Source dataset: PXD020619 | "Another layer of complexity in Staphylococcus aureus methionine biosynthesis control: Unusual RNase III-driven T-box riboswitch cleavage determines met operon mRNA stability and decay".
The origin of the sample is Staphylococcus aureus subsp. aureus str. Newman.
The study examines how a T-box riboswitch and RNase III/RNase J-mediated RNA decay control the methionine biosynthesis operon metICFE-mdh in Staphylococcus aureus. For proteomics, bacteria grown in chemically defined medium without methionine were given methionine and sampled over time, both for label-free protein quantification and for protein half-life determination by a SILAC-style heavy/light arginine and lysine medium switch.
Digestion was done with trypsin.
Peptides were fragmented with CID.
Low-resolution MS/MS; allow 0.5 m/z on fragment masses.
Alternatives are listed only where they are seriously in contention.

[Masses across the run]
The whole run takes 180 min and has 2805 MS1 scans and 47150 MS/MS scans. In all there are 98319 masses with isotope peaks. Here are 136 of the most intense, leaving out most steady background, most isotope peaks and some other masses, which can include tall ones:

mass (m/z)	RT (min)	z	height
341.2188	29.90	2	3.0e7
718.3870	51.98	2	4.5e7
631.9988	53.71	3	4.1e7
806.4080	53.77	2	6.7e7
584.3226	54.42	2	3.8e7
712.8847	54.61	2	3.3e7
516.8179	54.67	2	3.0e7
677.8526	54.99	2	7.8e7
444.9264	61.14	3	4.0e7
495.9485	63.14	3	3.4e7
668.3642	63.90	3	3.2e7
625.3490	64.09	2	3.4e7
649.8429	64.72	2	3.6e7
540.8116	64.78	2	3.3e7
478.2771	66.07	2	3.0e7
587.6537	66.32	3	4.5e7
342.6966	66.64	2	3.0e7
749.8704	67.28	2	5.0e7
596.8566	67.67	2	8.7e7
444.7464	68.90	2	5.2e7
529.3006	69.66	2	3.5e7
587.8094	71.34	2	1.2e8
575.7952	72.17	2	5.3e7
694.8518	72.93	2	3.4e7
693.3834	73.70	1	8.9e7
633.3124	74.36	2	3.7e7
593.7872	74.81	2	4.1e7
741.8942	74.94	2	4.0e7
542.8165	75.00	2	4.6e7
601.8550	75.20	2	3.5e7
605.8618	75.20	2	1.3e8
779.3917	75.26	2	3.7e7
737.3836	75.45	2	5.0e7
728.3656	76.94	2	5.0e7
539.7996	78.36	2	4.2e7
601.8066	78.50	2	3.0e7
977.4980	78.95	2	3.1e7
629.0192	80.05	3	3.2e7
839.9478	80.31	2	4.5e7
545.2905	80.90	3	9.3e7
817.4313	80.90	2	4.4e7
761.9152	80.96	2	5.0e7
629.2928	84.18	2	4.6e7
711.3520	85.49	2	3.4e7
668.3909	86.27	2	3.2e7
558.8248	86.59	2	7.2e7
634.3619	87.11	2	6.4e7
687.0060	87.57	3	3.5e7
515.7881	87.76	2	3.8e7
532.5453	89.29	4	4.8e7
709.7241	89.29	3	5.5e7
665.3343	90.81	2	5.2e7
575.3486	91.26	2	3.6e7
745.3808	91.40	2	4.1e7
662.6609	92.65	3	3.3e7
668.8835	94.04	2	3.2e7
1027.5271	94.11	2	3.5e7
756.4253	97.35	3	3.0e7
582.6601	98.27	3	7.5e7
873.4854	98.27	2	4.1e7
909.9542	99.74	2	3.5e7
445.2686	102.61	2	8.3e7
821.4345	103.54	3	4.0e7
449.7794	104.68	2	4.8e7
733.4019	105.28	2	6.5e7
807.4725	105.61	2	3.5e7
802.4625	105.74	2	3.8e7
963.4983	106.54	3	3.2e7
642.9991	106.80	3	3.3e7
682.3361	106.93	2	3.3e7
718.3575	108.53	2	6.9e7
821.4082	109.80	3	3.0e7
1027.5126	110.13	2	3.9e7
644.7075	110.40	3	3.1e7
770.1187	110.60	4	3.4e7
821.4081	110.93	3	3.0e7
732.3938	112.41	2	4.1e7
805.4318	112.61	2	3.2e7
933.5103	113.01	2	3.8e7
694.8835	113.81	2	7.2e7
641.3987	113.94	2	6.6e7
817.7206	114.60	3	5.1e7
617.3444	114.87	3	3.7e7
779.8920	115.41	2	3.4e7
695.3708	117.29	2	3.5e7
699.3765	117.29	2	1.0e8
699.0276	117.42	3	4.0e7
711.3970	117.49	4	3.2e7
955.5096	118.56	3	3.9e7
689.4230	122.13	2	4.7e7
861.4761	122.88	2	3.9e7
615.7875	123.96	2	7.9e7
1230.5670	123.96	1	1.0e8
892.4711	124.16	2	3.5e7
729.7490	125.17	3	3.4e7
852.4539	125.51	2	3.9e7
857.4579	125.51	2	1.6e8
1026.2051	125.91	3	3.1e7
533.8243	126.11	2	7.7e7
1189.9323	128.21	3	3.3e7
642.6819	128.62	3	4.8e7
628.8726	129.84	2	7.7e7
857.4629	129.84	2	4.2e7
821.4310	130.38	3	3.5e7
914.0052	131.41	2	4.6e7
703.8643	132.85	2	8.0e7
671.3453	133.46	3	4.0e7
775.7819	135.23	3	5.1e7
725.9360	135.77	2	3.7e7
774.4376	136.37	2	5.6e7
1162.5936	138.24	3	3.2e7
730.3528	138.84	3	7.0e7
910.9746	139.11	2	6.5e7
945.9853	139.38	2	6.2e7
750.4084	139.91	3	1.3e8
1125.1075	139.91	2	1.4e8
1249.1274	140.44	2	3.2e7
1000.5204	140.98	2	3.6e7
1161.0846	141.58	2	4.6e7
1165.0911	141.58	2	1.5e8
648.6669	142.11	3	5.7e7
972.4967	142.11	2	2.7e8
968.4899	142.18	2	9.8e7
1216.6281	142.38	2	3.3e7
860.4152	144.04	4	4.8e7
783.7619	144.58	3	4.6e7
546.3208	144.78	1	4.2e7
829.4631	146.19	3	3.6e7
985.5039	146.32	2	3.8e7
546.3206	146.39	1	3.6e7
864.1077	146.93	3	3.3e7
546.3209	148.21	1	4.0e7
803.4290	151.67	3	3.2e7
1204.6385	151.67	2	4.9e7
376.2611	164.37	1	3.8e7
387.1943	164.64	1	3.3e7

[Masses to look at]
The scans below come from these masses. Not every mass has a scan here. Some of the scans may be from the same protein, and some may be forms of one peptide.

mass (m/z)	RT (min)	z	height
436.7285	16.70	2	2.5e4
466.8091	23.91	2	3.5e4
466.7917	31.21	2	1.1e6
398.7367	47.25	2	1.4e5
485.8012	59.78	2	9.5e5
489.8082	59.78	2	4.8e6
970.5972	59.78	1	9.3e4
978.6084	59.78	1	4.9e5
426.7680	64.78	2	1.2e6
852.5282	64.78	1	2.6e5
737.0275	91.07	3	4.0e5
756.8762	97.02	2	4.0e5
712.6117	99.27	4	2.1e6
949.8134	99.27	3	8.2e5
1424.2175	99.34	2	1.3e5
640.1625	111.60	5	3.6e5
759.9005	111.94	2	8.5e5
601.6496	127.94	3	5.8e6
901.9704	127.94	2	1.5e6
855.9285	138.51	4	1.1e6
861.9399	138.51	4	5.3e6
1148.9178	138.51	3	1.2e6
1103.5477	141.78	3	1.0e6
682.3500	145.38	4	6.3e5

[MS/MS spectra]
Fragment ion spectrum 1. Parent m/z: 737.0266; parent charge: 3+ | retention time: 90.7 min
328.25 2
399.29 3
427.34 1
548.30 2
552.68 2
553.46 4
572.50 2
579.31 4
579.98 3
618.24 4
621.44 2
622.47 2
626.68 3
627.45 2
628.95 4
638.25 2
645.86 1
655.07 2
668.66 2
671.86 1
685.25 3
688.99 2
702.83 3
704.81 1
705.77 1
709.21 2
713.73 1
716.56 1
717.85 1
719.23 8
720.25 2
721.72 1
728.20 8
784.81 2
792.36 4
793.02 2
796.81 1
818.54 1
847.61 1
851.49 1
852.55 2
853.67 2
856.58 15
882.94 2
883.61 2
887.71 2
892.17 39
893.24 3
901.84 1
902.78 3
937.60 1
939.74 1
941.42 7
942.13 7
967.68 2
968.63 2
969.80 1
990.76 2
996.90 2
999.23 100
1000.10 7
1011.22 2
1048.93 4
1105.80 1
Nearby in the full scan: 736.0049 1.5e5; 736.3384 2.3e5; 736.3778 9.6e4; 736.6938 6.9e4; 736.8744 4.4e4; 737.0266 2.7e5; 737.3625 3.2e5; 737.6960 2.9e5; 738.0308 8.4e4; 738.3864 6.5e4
Ranking:
* LVDVAQDVIVR[+10.0083]EEDC[+57.0215]GTDR[+10.0083]	confident
Source protein: DNA-directed RNA polymerase subunit beta' (rpoC, P60284)
Fragment annotation: 999.23 -> y17 2+ | 892.17 -> y15 2+ | 856.58 -> y14 2+ | 941.42 -> y16 2+ | 792.36 -> y13 2+ | 579.31 -> y9 2+ | 628.95 -> y10 2+ | 618.24 -> y5 | 685.25 -> y11 2+

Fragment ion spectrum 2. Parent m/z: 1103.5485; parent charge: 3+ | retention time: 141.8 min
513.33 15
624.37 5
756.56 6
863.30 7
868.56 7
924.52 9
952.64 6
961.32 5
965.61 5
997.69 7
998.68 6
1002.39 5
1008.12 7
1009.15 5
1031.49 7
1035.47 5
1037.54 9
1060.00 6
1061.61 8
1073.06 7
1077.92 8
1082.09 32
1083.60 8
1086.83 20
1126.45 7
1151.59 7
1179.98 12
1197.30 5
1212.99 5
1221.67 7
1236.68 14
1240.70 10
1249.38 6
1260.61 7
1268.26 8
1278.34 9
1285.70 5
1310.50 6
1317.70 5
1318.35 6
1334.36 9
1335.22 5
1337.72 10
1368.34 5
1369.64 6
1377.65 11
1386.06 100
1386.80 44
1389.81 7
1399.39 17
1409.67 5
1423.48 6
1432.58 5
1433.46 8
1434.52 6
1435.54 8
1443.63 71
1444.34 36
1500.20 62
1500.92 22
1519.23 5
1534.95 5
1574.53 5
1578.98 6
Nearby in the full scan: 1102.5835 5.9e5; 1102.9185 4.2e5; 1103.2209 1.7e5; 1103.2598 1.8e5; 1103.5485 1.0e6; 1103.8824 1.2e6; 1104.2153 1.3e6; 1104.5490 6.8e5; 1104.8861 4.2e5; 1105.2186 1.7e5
Ranking:
* YFIDPTTLGEGGLK[+8.0142]EYFENEELIEPFNK[+8.0142]	confident
Source protein: DNA-directed RNA polymerase subunit beta' (rpoC, P60284)
Fragment annotation: 1386.06 -> y24 2+ | 1443.63 -> y25 2+ | 1500.20 -> y26 2+ | 1500.92 -> b14 | 1086.83 -> y18 2+ | 513.33 -> y4 | 1179.98 -> y20 2+ | 1240.70 -> y10 | 924.52 -> y24 3+ | 1334.36 -> b23 2+ | 868.56 -> y7 | 997.69 -> y8 | 1369.64 -> y11 | 998.68 -> y8 M+1 | 624.37 -> y5-H2O

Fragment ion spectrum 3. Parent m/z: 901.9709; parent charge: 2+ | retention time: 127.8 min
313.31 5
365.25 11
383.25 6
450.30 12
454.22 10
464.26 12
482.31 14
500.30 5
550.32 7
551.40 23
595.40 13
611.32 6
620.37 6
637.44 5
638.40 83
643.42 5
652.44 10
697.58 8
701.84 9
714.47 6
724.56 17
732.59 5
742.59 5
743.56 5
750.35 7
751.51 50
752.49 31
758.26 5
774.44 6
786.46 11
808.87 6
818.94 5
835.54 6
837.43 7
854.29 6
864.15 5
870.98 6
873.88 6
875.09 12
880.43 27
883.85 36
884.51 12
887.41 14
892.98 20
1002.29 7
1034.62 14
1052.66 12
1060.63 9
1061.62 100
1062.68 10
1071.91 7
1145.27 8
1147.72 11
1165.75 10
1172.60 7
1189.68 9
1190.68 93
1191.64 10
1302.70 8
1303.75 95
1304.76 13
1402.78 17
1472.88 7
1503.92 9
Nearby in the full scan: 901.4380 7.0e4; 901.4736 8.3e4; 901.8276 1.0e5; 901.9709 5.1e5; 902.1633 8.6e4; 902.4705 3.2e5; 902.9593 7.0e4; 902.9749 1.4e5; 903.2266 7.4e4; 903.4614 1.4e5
Ranking:
* EGLTVLEYFISTHGAR[+10.0083]	confident
Source protein: DNA-directed RNA polymerase subunit beta' (rpoC, P60284)
Fragment annotation: 1061.62 -> y9 | 1303.75 -> y11 | 1190.68 -> y10 | 638.40 -> y6 | 751.51 -> y7 | 752.49 -> y7 M+1 | 551.40 -> y5 | 892.98 -> precursor-H2O 2+ | 1402.78 -> y12 | 724.56 -> b7-H2O | 482.31 -> b5-H2O | 1034.62 -> b9-H2O | 595.40 -> b6-H2O | 1304.76 -> y11 M+1 | 1052.66 -> b9 | 450.30 -> y4 | 1147.72 -> b10-H2O | 1191.64 -> y10 M+1 | 1165.75 -> b10 | 1062.68 -> y9 M+1 | 652.44 -> y11 2+ | 701.84 -> y12 2+ | 1503.92 -> y13 | 1472.88 -> b13-H2O | 1172.60 -> y10-H2O | 837.43 -> y15 2+ | 774.44 -> b14 2+ | 714.47 -> a7 | 383.25 -> b4-H2O | 620.37 -> y6-H2O | 743.56 -> y13-H2O 2+ | 742.59 -> b7 | 500.30 -> b5 | 313.31 -> y3 | 643.42 -> y11-H2O 2+

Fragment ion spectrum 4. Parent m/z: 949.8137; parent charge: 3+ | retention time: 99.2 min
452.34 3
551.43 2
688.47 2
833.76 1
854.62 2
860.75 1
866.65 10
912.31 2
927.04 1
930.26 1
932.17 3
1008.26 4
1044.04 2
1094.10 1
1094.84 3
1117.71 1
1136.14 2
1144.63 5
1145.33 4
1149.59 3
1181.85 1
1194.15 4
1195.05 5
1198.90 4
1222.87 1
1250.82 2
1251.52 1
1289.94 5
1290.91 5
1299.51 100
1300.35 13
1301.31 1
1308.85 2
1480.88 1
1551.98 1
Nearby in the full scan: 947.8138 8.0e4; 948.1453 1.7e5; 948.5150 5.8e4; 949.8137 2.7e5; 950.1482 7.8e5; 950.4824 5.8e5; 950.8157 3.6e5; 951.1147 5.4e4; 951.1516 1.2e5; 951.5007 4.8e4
Ranking:
* LHPLVTTAYNADFDGDQMAVHVPLSK[+8.0142]	confident
Source protein: DNA-directed RNA polymerase subunit beta' (rpoC, P60284)
Fragment annotation: 1299.51 -> y24 2+ | 1144.63 -> y21 2+ | 1289.94 -> y12 | 1198.90 -> b22 2+ | 1008.26 -> y18 2+ | 1194.15 -> y22 2+ | 452.34 -> y4 | 1250.82 -> y23 2+ | 688.47 -> y6 | 1551.98 -> y14

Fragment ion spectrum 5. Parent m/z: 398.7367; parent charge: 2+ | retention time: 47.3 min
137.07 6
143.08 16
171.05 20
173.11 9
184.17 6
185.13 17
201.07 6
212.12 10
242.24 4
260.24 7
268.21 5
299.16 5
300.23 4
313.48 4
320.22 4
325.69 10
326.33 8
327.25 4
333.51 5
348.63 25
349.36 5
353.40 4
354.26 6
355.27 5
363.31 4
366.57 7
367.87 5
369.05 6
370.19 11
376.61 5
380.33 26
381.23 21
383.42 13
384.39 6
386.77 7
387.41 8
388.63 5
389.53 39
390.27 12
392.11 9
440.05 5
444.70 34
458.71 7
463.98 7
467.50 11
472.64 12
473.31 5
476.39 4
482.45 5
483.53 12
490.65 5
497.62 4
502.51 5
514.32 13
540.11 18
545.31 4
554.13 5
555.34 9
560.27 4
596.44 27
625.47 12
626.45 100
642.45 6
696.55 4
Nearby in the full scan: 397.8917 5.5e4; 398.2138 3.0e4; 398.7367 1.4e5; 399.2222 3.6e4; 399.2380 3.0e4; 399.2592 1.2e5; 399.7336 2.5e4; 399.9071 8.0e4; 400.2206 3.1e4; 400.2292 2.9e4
Ranking:
* GLADTALK[+8.0142]	confident
Source protein: DNA-directed RNA polymerase subunit beta' (rpoC, P60284)
Fragment annotation: 626.45 -> y6 | 389.53 -> precursor-H2O 2+ | 171.05 -> b2 | 143.08 -> a2 | 370.19 -> y7 2+ | 555.34 -> y5 | 642.45 -> b7 | 268.21 -> y2 | 242.24 -> b3

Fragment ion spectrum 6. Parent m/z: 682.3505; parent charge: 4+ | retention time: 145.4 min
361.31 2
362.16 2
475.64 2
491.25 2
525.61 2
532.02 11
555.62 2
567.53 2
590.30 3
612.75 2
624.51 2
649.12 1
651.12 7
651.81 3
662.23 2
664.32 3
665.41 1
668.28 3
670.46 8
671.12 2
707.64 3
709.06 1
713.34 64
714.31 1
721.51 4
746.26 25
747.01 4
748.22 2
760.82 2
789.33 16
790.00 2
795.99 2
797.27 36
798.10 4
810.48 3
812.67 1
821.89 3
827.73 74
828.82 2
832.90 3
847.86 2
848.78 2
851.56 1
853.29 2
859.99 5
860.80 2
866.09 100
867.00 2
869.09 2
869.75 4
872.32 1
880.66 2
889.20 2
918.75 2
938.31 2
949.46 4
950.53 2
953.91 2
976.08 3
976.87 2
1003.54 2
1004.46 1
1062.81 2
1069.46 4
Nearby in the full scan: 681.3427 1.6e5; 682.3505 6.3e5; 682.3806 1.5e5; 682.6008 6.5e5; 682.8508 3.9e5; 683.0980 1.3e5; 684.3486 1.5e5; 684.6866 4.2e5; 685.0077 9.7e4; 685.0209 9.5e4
Ranking:
* MDDEVWDVLEEVIR[+10.0083]EHPVLLNR[+10.0083]	confident
Source protein: DNA-directed RNA polymerase subunit beta' (rpoC, P60284)
Fragment annotation: 866.09 -> y21 3+ | 827.73 -> y20 3+ | 713.34 -> y17 3+ | 746.26 -> y18 3+ | 789.33 -> y19 3+ | 721.51 -> y6 | 976.08 -> y16 2+ | 590.30 -> b5

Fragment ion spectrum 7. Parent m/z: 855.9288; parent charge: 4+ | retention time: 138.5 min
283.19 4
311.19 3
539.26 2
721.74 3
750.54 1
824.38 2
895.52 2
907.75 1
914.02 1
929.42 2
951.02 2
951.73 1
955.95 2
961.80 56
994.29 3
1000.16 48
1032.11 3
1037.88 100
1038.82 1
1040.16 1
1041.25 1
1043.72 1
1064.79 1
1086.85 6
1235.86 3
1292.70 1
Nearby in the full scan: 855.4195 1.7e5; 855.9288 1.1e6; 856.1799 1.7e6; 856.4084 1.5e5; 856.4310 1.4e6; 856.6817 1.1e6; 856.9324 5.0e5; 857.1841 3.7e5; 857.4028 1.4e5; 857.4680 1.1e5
Ranking:
* YFIDPTTLGEGGLKEYFENEELIEPFNKK	probable
Source protein: DNA-directed RNA polymerase subunit beta' (rpoC, P60284)
Fragment annotation: 1037.88 -> y27 3+ | 961.80 -> y25 3+ | 1000.16 -> y26 3+ | 283.19 -> a2 | 1235.86 -> y21 2+ | 311.19 -> b2 | 824.38 -> y21 3+ | 539.26 -> b4

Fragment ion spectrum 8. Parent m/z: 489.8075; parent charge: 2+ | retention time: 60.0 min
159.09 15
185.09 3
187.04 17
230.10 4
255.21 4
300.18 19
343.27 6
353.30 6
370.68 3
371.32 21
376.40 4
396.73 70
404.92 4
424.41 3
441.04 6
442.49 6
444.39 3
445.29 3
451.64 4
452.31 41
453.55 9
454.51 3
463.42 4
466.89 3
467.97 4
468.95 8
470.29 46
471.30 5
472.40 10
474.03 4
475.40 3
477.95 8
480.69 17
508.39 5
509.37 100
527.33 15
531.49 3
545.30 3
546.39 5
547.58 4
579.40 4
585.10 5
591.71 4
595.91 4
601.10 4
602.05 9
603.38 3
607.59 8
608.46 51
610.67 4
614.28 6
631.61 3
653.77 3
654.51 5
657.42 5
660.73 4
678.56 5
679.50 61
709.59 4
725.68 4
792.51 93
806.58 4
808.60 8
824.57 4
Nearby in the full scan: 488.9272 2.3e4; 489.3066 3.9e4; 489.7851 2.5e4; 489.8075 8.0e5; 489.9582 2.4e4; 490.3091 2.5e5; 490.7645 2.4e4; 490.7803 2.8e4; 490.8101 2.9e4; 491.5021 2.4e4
Ranking:
* SVIAVGPSLK[+8.0142]	confident
Source protein: DNA-directed RNA polymerase subunit beta' (rpoC, P60284)
Fragment annotation: 509.37 -> y5 | 792.51 -> y8 | 396.73 -> y8 2+ | 679.50 -> y7 | 608.46 -> y6 | 470.29 -> b5 | 452.31 -> y4 | 371.32 -> b4 | 300.18 -> b3 | 480.69 -> precursor-H2O 2+ | 187.04 -> b2 | 159.09 -> a2 | 527.33 -> b6 | 353.30 -> b4-H2O | 343.27 -> a4 | 471.30 -> b5 M+1 | 824.57 -> b9 | 806.58 -> b9-H2O

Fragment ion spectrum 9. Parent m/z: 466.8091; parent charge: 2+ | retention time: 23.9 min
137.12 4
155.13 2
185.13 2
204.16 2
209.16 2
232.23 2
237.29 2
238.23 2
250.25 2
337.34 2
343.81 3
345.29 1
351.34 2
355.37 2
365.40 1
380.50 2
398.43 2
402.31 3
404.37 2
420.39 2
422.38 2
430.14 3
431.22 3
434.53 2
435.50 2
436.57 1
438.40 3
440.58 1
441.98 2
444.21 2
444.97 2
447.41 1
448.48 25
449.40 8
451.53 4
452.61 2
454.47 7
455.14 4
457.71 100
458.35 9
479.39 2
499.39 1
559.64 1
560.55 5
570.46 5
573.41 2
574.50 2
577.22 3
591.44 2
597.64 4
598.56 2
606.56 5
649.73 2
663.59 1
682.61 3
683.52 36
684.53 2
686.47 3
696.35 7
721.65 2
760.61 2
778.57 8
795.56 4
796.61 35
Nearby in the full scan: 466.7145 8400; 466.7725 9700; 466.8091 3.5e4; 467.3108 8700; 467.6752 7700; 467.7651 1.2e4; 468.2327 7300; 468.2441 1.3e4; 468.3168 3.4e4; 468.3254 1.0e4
Ranking:
* K[+8.0142]ILATSVGK[+8.0142]	confident
Source protein: DNA-directed RNA polymerase subunit beta' (rpoC, P60284)
Fragment annotation: 457.71 -> precursor-H2O 2+ | 683.52 -> y7 | 796.61 -> y8 | 778.57 -> b8 | 570.46 -> y6 | 137.12 -> y1-H2O | 760.61 -> b8-H2O | 684.53 -> y7 M+1

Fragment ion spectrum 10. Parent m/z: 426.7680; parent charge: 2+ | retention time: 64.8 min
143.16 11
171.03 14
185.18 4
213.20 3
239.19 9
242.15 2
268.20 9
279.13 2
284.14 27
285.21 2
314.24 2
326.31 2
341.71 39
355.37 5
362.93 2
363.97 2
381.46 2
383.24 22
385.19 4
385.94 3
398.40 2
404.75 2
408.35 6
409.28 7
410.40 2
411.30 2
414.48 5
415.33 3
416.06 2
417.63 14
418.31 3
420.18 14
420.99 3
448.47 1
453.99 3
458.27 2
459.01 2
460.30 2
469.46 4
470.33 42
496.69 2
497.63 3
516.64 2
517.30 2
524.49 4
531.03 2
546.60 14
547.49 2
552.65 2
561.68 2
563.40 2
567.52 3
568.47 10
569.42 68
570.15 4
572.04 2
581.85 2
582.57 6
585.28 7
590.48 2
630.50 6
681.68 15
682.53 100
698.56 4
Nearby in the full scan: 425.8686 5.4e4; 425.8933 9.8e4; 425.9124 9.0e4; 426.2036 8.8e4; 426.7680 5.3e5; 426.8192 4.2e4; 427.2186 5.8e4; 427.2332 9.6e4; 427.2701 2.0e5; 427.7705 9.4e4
Ranking:
* GLLVSDIK[+8.0142]	confident
Source protein: DNA-directed RNA polymerase subunit beta' (rpoC, P60284)
Fragment annotation: 682.53 -> y6 | 569.42 -> y5 | 470.33 -> y4 or b5 | 341.71 -> y6 2+ | 284.14 -> b3 | 383.24 -> y3 or b4 | 417.63 -> precursor-H2O 2+ | 171.03 -> b2 | 143.16 -> a2 | 268.20 -> y2 | 585.28 -> b6

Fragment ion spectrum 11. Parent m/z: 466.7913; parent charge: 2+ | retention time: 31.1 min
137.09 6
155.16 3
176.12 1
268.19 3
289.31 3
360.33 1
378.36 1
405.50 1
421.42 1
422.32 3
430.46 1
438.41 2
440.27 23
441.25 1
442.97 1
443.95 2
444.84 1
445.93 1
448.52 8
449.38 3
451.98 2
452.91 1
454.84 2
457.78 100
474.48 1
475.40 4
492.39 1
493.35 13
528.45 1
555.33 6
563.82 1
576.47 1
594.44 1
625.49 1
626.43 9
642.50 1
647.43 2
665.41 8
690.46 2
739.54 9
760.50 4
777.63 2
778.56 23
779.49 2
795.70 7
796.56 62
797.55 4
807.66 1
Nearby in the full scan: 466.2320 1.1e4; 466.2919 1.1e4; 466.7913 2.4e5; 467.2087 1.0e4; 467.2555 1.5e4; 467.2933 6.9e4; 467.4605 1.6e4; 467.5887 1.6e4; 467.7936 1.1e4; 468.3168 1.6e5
Compared with scan 5, the neutral mass is about 136.11 Da heavier. Shared peaks include that scan's y2, y5 and y6. Shifted by that mass: that scan's b7 to 778.56 (b8 here).
Ranking:
* K[+8.0142]GLADTALK[+8.0142]	confident
Source protein: DNA-directed RNA polymerase subunit beta' (rpoC, P60284)
Fragment annotation: 457.78 -> precursor-H2O 2+ | 796.56 -> y8 | 440.27 -> y4 | 778.56 -> b8 | 493.35 -> b5 | 626.43 -> y6 | 739.54 -> y7 | 665.41 -> b7 | 555.33 -> y5 | 137.09 -> y1-H2O | 475.40 -> b5-H2O | 760.50 -> b8-H2O | 797.55 -> y8 M+1 | 155.16 -> y1 | 422.32 -> y4-H2O | 289.31 -> b3-H2O | 268.19 -> y2 | 647.43 -> b7-H2O | 441.25 -> y4 M+1

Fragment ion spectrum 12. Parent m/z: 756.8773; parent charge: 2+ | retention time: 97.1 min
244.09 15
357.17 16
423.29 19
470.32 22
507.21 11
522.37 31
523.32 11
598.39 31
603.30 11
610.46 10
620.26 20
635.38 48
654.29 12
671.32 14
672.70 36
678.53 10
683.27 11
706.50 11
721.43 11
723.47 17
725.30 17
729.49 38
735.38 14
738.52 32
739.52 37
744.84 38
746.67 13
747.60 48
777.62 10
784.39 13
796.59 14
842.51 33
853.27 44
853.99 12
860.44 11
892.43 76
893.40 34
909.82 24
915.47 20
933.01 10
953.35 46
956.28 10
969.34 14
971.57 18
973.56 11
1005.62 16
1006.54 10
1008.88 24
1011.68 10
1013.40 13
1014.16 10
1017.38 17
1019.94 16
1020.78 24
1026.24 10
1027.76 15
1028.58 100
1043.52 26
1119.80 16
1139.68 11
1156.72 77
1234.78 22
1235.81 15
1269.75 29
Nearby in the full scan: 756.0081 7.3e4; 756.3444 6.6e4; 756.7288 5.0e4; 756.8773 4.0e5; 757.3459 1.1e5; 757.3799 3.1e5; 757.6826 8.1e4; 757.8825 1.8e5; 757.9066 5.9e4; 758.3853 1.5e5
Ranking:
* DQIQGELMQSLDK[+8.0142]	confident
Source protein: DNA-directed RNA polymerase subunit beta' (rpoC, P60284)
Fragment annotation: 1028.58 -> y9 | 1156.72 -> y10 | 635.38 -> y11 2+ | 747.60 -> precursor-H2O 2+ | 729.49 -> y6 | 842.51 -> y7 | 598.39 -> y5 | 1269.75 -> y11 | 1043.52 -> b9 | 470.32 -> y4 | 915.47 -> b8 | 971.57 -> y8 | 357.17 -> b3 | 244.09 -> b2 | 671.32 -> b6 | 784.39 -> b7 | 654.29 -> b6-NH3

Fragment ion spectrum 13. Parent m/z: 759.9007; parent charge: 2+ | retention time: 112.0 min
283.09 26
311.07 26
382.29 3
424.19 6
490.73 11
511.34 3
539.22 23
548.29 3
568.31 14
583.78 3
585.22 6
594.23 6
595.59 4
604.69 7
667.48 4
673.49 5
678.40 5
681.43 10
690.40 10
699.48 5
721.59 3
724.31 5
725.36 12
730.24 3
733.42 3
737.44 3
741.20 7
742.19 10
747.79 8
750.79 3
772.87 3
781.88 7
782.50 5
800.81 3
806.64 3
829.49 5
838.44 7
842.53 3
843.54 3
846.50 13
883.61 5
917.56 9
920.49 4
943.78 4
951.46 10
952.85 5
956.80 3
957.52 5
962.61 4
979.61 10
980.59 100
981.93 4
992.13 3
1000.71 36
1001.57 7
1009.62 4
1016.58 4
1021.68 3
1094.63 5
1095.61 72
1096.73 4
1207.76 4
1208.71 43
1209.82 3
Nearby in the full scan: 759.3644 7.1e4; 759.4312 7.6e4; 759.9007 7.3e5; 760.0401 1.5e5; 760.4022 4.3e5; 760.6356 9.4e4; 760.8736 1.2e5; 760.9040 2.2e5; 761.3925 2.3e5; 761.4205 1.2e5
Ranking:
* YFIDPTTLGEGGLK[+8.0142]	confident
Source protein: DNA-directed RNA polymerase subunit beta' (rpoC, P60284)
Fragment annotation: 980.59 -> y10 | 1095.61 -> y11 | 1208.71 -> y12 | 283.09 -> a2 | 311.07 -> b2 | 539.22 -> b4 | 568.31 -> y6 | 490.73 -> y10 2+ | 681.43 -> y7 | 951.46 -> b8 | 838.44 -> b7 | 424.19 -> b3 | 782.50 -> y8 | 883.61 -> y9 | 678.40 -> y13 2+ | 962.61 -> y10-H2O | 1096.73 -> y11 M+1 | 737.44 -> b6 | 1209.82 -> y12 M+1 | 548.29 -> y11 2+ | 382.29 -> y4

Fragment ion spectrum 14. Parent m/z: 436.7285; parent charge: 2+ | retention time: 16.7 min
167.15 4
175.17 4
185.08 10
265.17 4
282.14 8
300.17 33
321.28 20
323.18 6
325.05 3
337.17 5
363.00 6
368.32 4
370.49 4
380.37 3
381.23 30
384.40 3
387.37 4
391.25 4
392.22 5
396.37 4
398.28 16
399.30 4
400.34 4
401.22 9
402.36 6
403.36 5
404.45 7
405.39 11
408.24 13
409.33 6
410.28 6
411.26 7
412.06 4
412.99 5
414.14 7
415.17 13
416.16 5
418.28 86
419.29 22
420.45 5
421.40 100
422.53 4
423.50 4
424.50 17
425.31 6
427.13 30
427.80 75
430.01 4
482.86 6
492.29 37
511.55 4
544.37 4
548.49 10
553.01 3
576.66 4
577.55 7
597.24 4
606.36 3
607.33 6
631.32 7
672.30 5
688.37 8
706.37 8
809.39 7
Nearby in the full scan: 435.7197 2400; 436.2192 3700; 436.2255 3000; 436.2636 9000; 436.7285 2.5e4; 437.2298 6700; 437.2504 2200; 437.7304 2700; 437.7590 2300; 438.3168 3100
Ranking:
* R[+10.0083]VDYSGR[+10.0083]	confident
Source protein: DNA-directed RNA polymerase subunit beta' (rpoC, P60284)
Fragment annotation: 427.80 -> precursor-H2O 2+ | 492.29 -> y4 | 381.23 -> b3 | 185.08 -> y1 | 688.37 -> b6 | 706.37 -> y6 | 631.32 -> b5 | 607.33 -> y5 | 167.15 -> y1-H2O | 544.37 -> b4

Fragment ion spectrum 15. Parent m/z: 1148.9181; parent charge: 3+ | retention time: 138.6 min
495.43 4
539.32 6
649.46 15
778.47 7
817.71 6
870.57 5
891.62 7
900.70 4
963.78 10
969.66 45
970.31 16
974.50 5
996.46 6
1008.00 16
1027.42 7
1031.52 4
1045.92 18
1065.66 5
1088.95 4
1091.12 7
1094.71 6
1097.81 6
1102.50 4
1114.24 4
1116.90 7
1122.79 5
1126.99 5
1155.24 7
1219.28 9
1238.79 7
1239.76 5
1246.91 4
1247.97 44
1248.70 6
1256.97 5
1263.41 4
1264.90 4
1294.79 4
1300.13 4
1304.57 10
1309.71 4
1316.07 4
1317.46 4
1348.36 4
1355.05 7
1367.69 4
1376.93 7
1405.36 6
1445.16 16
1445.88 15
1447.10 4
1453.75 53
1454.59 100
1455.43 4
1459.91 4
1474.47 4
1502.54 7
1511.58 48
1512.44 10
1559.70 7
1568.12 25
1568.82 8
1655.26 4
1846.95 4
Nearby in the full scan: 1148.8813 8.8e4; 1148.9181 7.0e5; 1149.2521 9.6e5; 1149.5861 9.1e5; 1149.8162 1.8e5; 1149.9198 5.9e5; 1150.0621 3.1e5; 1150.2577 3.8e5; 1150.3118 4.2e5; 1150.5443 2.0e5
Against scan 7, this peptide measures about 24.05 Da heavier. Recurring here: that scan's b4. Shifted by that mass, divided by the ion's charge: that scan's y21 2+ to 1247.97, y25 3+ to 969.66, y26 3+ to 1008.00, y27 3+ to 1045.92.
Ranking:
* YFIDPTTLGEGGLK[+8.0142]EYFENEELIEPFNK[+8.0142]K[+8.0142]	confident
Source protein: DNA-directed RNA polymerase subunit beta' (rpoC, P60284)
Fragment annotation: 1453.75 -> y25 2+ | 1511.58 -> y26 2+ | 969.66 -> y25 3+ | 1247.97 -> y21 2+ | 1568.12 -> y27 2+ | 1045.92 -> y27 3+ | 1008.00 -> y26 3+ | 1445.16 -> y25-H2O 2+ or y25-NH3 2+ | 970.31 -> b17 2+ | 649.46 -> y5 | 1304.57 -> y22 2+ | 1219.28 -> y20 2+ | 778.47 -> y6 | 1355.05 -> y23 2+ | 891.62 -> y7 | 1376.93 -> y11 | 539.32 -> b4 | 1405.36 -> y24 2+

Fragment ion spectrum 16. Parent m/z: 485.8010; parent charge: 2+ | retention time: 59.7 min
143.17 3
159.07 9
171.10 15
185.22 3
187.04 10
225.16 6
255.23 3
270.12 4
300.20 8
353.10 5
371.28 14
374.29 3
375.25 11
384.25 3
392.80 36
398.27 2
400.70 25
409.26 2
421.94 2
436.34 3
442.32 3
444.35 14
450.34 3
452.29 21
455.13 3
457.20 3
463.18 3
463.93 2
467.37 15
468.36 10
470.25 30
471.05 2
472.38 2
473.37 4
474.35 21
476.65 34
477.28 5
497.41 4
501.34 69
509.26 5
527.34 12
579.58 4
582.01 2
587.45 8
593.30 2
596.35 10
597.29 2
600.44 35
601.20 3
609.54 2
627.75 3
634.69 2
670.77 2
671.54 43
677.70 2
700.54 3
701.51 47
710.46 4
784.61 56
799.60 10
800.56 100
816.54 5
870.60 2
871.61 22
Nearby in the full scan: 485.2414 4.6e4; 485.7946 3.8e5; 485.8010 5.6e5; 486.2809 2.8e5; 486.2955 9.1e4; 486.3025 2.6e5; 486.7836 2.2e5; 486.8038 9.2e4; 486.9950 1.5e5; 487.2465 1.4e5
Relative to scan 8, the neutral mass is about 8.01 Da lighter. Recurring here: scan 8's b2, b3, b4, b5 and b6. Moved by the same mass: scan 8's y4 to 444.35, y5 to 501.34, y6 to 600.44, y7 to 671.54, y8 to 784.61.
Ranking:
* SVIAVGPSLK	confident
Source protein: DNA-directed RNA polymerase subunit beta' (rpoC, P60284)
Fragment annotation: 501.34 -> y5 | 784.61 -> y8 | 671.54 -> y7 | 392.80 -> y8 2+ | 600.44 -> y6 | 476.65 -> precursor-H2O 2+ | 470.25 -> b5 | 452.29 -> b5-H2O | 444.35 -> y4 | 371.28 -> b4 | 527.34 -> b6 | 187.04 -> b2 | 159.07 -> a2 | 300.20 -> b3 | 509.26 -> b6-H2O | 471.05 -> b5 M+1

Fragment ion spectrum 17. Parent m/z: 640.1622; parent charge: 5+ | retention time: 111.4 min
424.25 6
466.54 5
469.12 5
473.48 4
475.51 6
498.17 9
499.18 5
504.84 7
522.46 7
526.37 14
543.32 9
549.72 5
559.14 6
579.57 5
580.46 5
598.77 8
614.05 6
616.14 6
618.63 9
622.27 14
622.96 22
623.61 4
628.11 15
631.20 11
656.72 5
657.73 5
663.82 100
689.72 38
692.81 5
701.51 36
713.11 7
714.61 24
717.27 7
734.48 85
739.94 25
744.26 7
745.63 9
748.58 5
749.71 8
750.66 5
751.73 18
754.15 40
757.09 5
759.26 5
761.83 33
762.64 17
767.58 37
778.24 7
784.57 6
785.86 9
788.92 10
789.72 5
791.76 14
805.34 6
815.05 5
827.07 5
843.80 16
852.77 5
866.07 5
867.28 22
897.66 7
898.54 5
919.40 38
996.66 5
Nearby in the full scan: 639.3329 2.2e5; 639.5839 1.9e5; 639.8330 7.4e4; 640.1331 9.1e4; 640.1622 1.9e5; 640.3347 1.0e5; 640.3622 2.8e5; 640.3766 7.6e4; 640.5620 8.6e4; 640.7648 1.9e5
Ranking:
* AGITVGVADIVVLPDK[+8.0142]QQILDEHEK[+8.0142]LVDR[+10.0083]	confident
Source protein: DNA-directed RNA polymerase subunit beta' (rpoC, P60284)
Fragment annotation: 663.82 -> y16 3+ | 734.48 -> y18 3+ | 919.40 -> y24 3+ | 767.58 -> y19 3+ | 701.51 -> y17 3+ | 867.28 -> y22 3+ | 843.80 -> y21 3+ | 424.25 -> b5-H2O | 996.66 -> b11

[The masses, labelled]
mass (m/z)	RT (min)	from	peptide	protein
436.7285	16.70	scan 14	R[+10.0083]VDYSGR[+10.0083]	rpoC
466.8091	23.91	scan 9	K[+8.0142]ILATSVGK[+8.0142]	rpoC
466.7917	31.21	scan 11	K[+8.0142]GLADTALK[+8.0142]	rpoC
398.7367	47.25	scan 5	GLADTALK[+8.0142]	rpoC
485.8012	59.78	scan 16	SVIAVGPSLK	rpoC
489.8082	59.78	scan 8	SVIAVGPSLK[+8.0142]	rpoC
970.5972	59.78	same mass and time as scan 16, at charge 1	SVIAVGPSLK	rpoC
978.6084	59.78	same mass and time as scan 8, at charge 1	SVIAVGPSLK[+8.0142]	rpoC
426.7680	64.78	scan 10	GLLVSDIK[+8.0142]	rpoC
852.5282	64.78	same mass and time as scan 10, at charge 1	GLLVSDIK[+8.0142]	rpoC
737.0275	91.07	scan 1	LVDVAQDVIVR[+10.0083]EEDC[+57.0215]GTDR[+10.0083]	rpoC
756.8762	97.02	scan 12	DQIQGELMQSLDK[+8.0142]	rpoC
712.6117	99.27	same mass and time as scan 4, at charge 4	LHPLVTTAYNADFDGDQMAVHVPLSK[+8.0142]	rpoC
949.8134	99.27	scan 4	LHPLVTTAYNADFDGDQMAVHVPLSK[+8.0142]	rpoC
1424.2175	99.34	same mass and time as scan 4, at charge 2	LHPLVTTAYNADFDGDQMAVHVPLSK[+8.0142]	rpoC
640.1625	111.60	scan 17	AGITVGVADIVVLPDK[+8.0142]QQILDEHEK[+8.0142]LVDR[+10.0083]	rpoC
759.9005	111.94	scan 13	YFIDPTTLGEGGLK[+8.0142]	rpoC
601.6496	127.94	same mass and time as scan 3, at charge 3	EGLTVLEYFISTHGAR[+10.0083]	rpoC
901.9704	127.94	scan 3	EGLTVLEYFISTHGAR[+10.0083]	rpoC
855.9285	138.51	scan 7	YFIDPTTLGEGGLKEYFENEELIEPFNKK	rpoC
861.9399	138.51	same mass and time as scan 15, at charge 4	YFIDPTTLGEGGLK[+8.0142]EYFENEELIEPFNK[+8.0142]K[+8.0142]	rpoC
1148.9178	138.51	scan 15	YFIDPTTLGEGGLK[+8.0142]EYFENEELIEPFNK[+8.0142]K[+8.0142]	rpoC
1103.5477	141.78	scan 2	YFIDPTTLGEGGLK[+8.0142]EYFENEELIEPFNK[+8.0142]	rpoC
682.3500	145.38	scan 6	MDDEVWDVLEEVIR[+10.0083]EHPVLLNR[+10.0083]	rpoC

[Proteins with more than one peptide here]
- Scans 1, 2, 3, 4, 5, 6, 7, 8, 9, 10, 11, 12, 13, 14, 15, 16 and 17: 15 peptides of DNA-directed RNA polymerase subunit beta' (rpoC, P60284). These scans cover residues 335-351, 393-414, 438-463, 556-564, 594-622, 658-686, 714-726, 773-797 and 808-834 of its 1207 residues.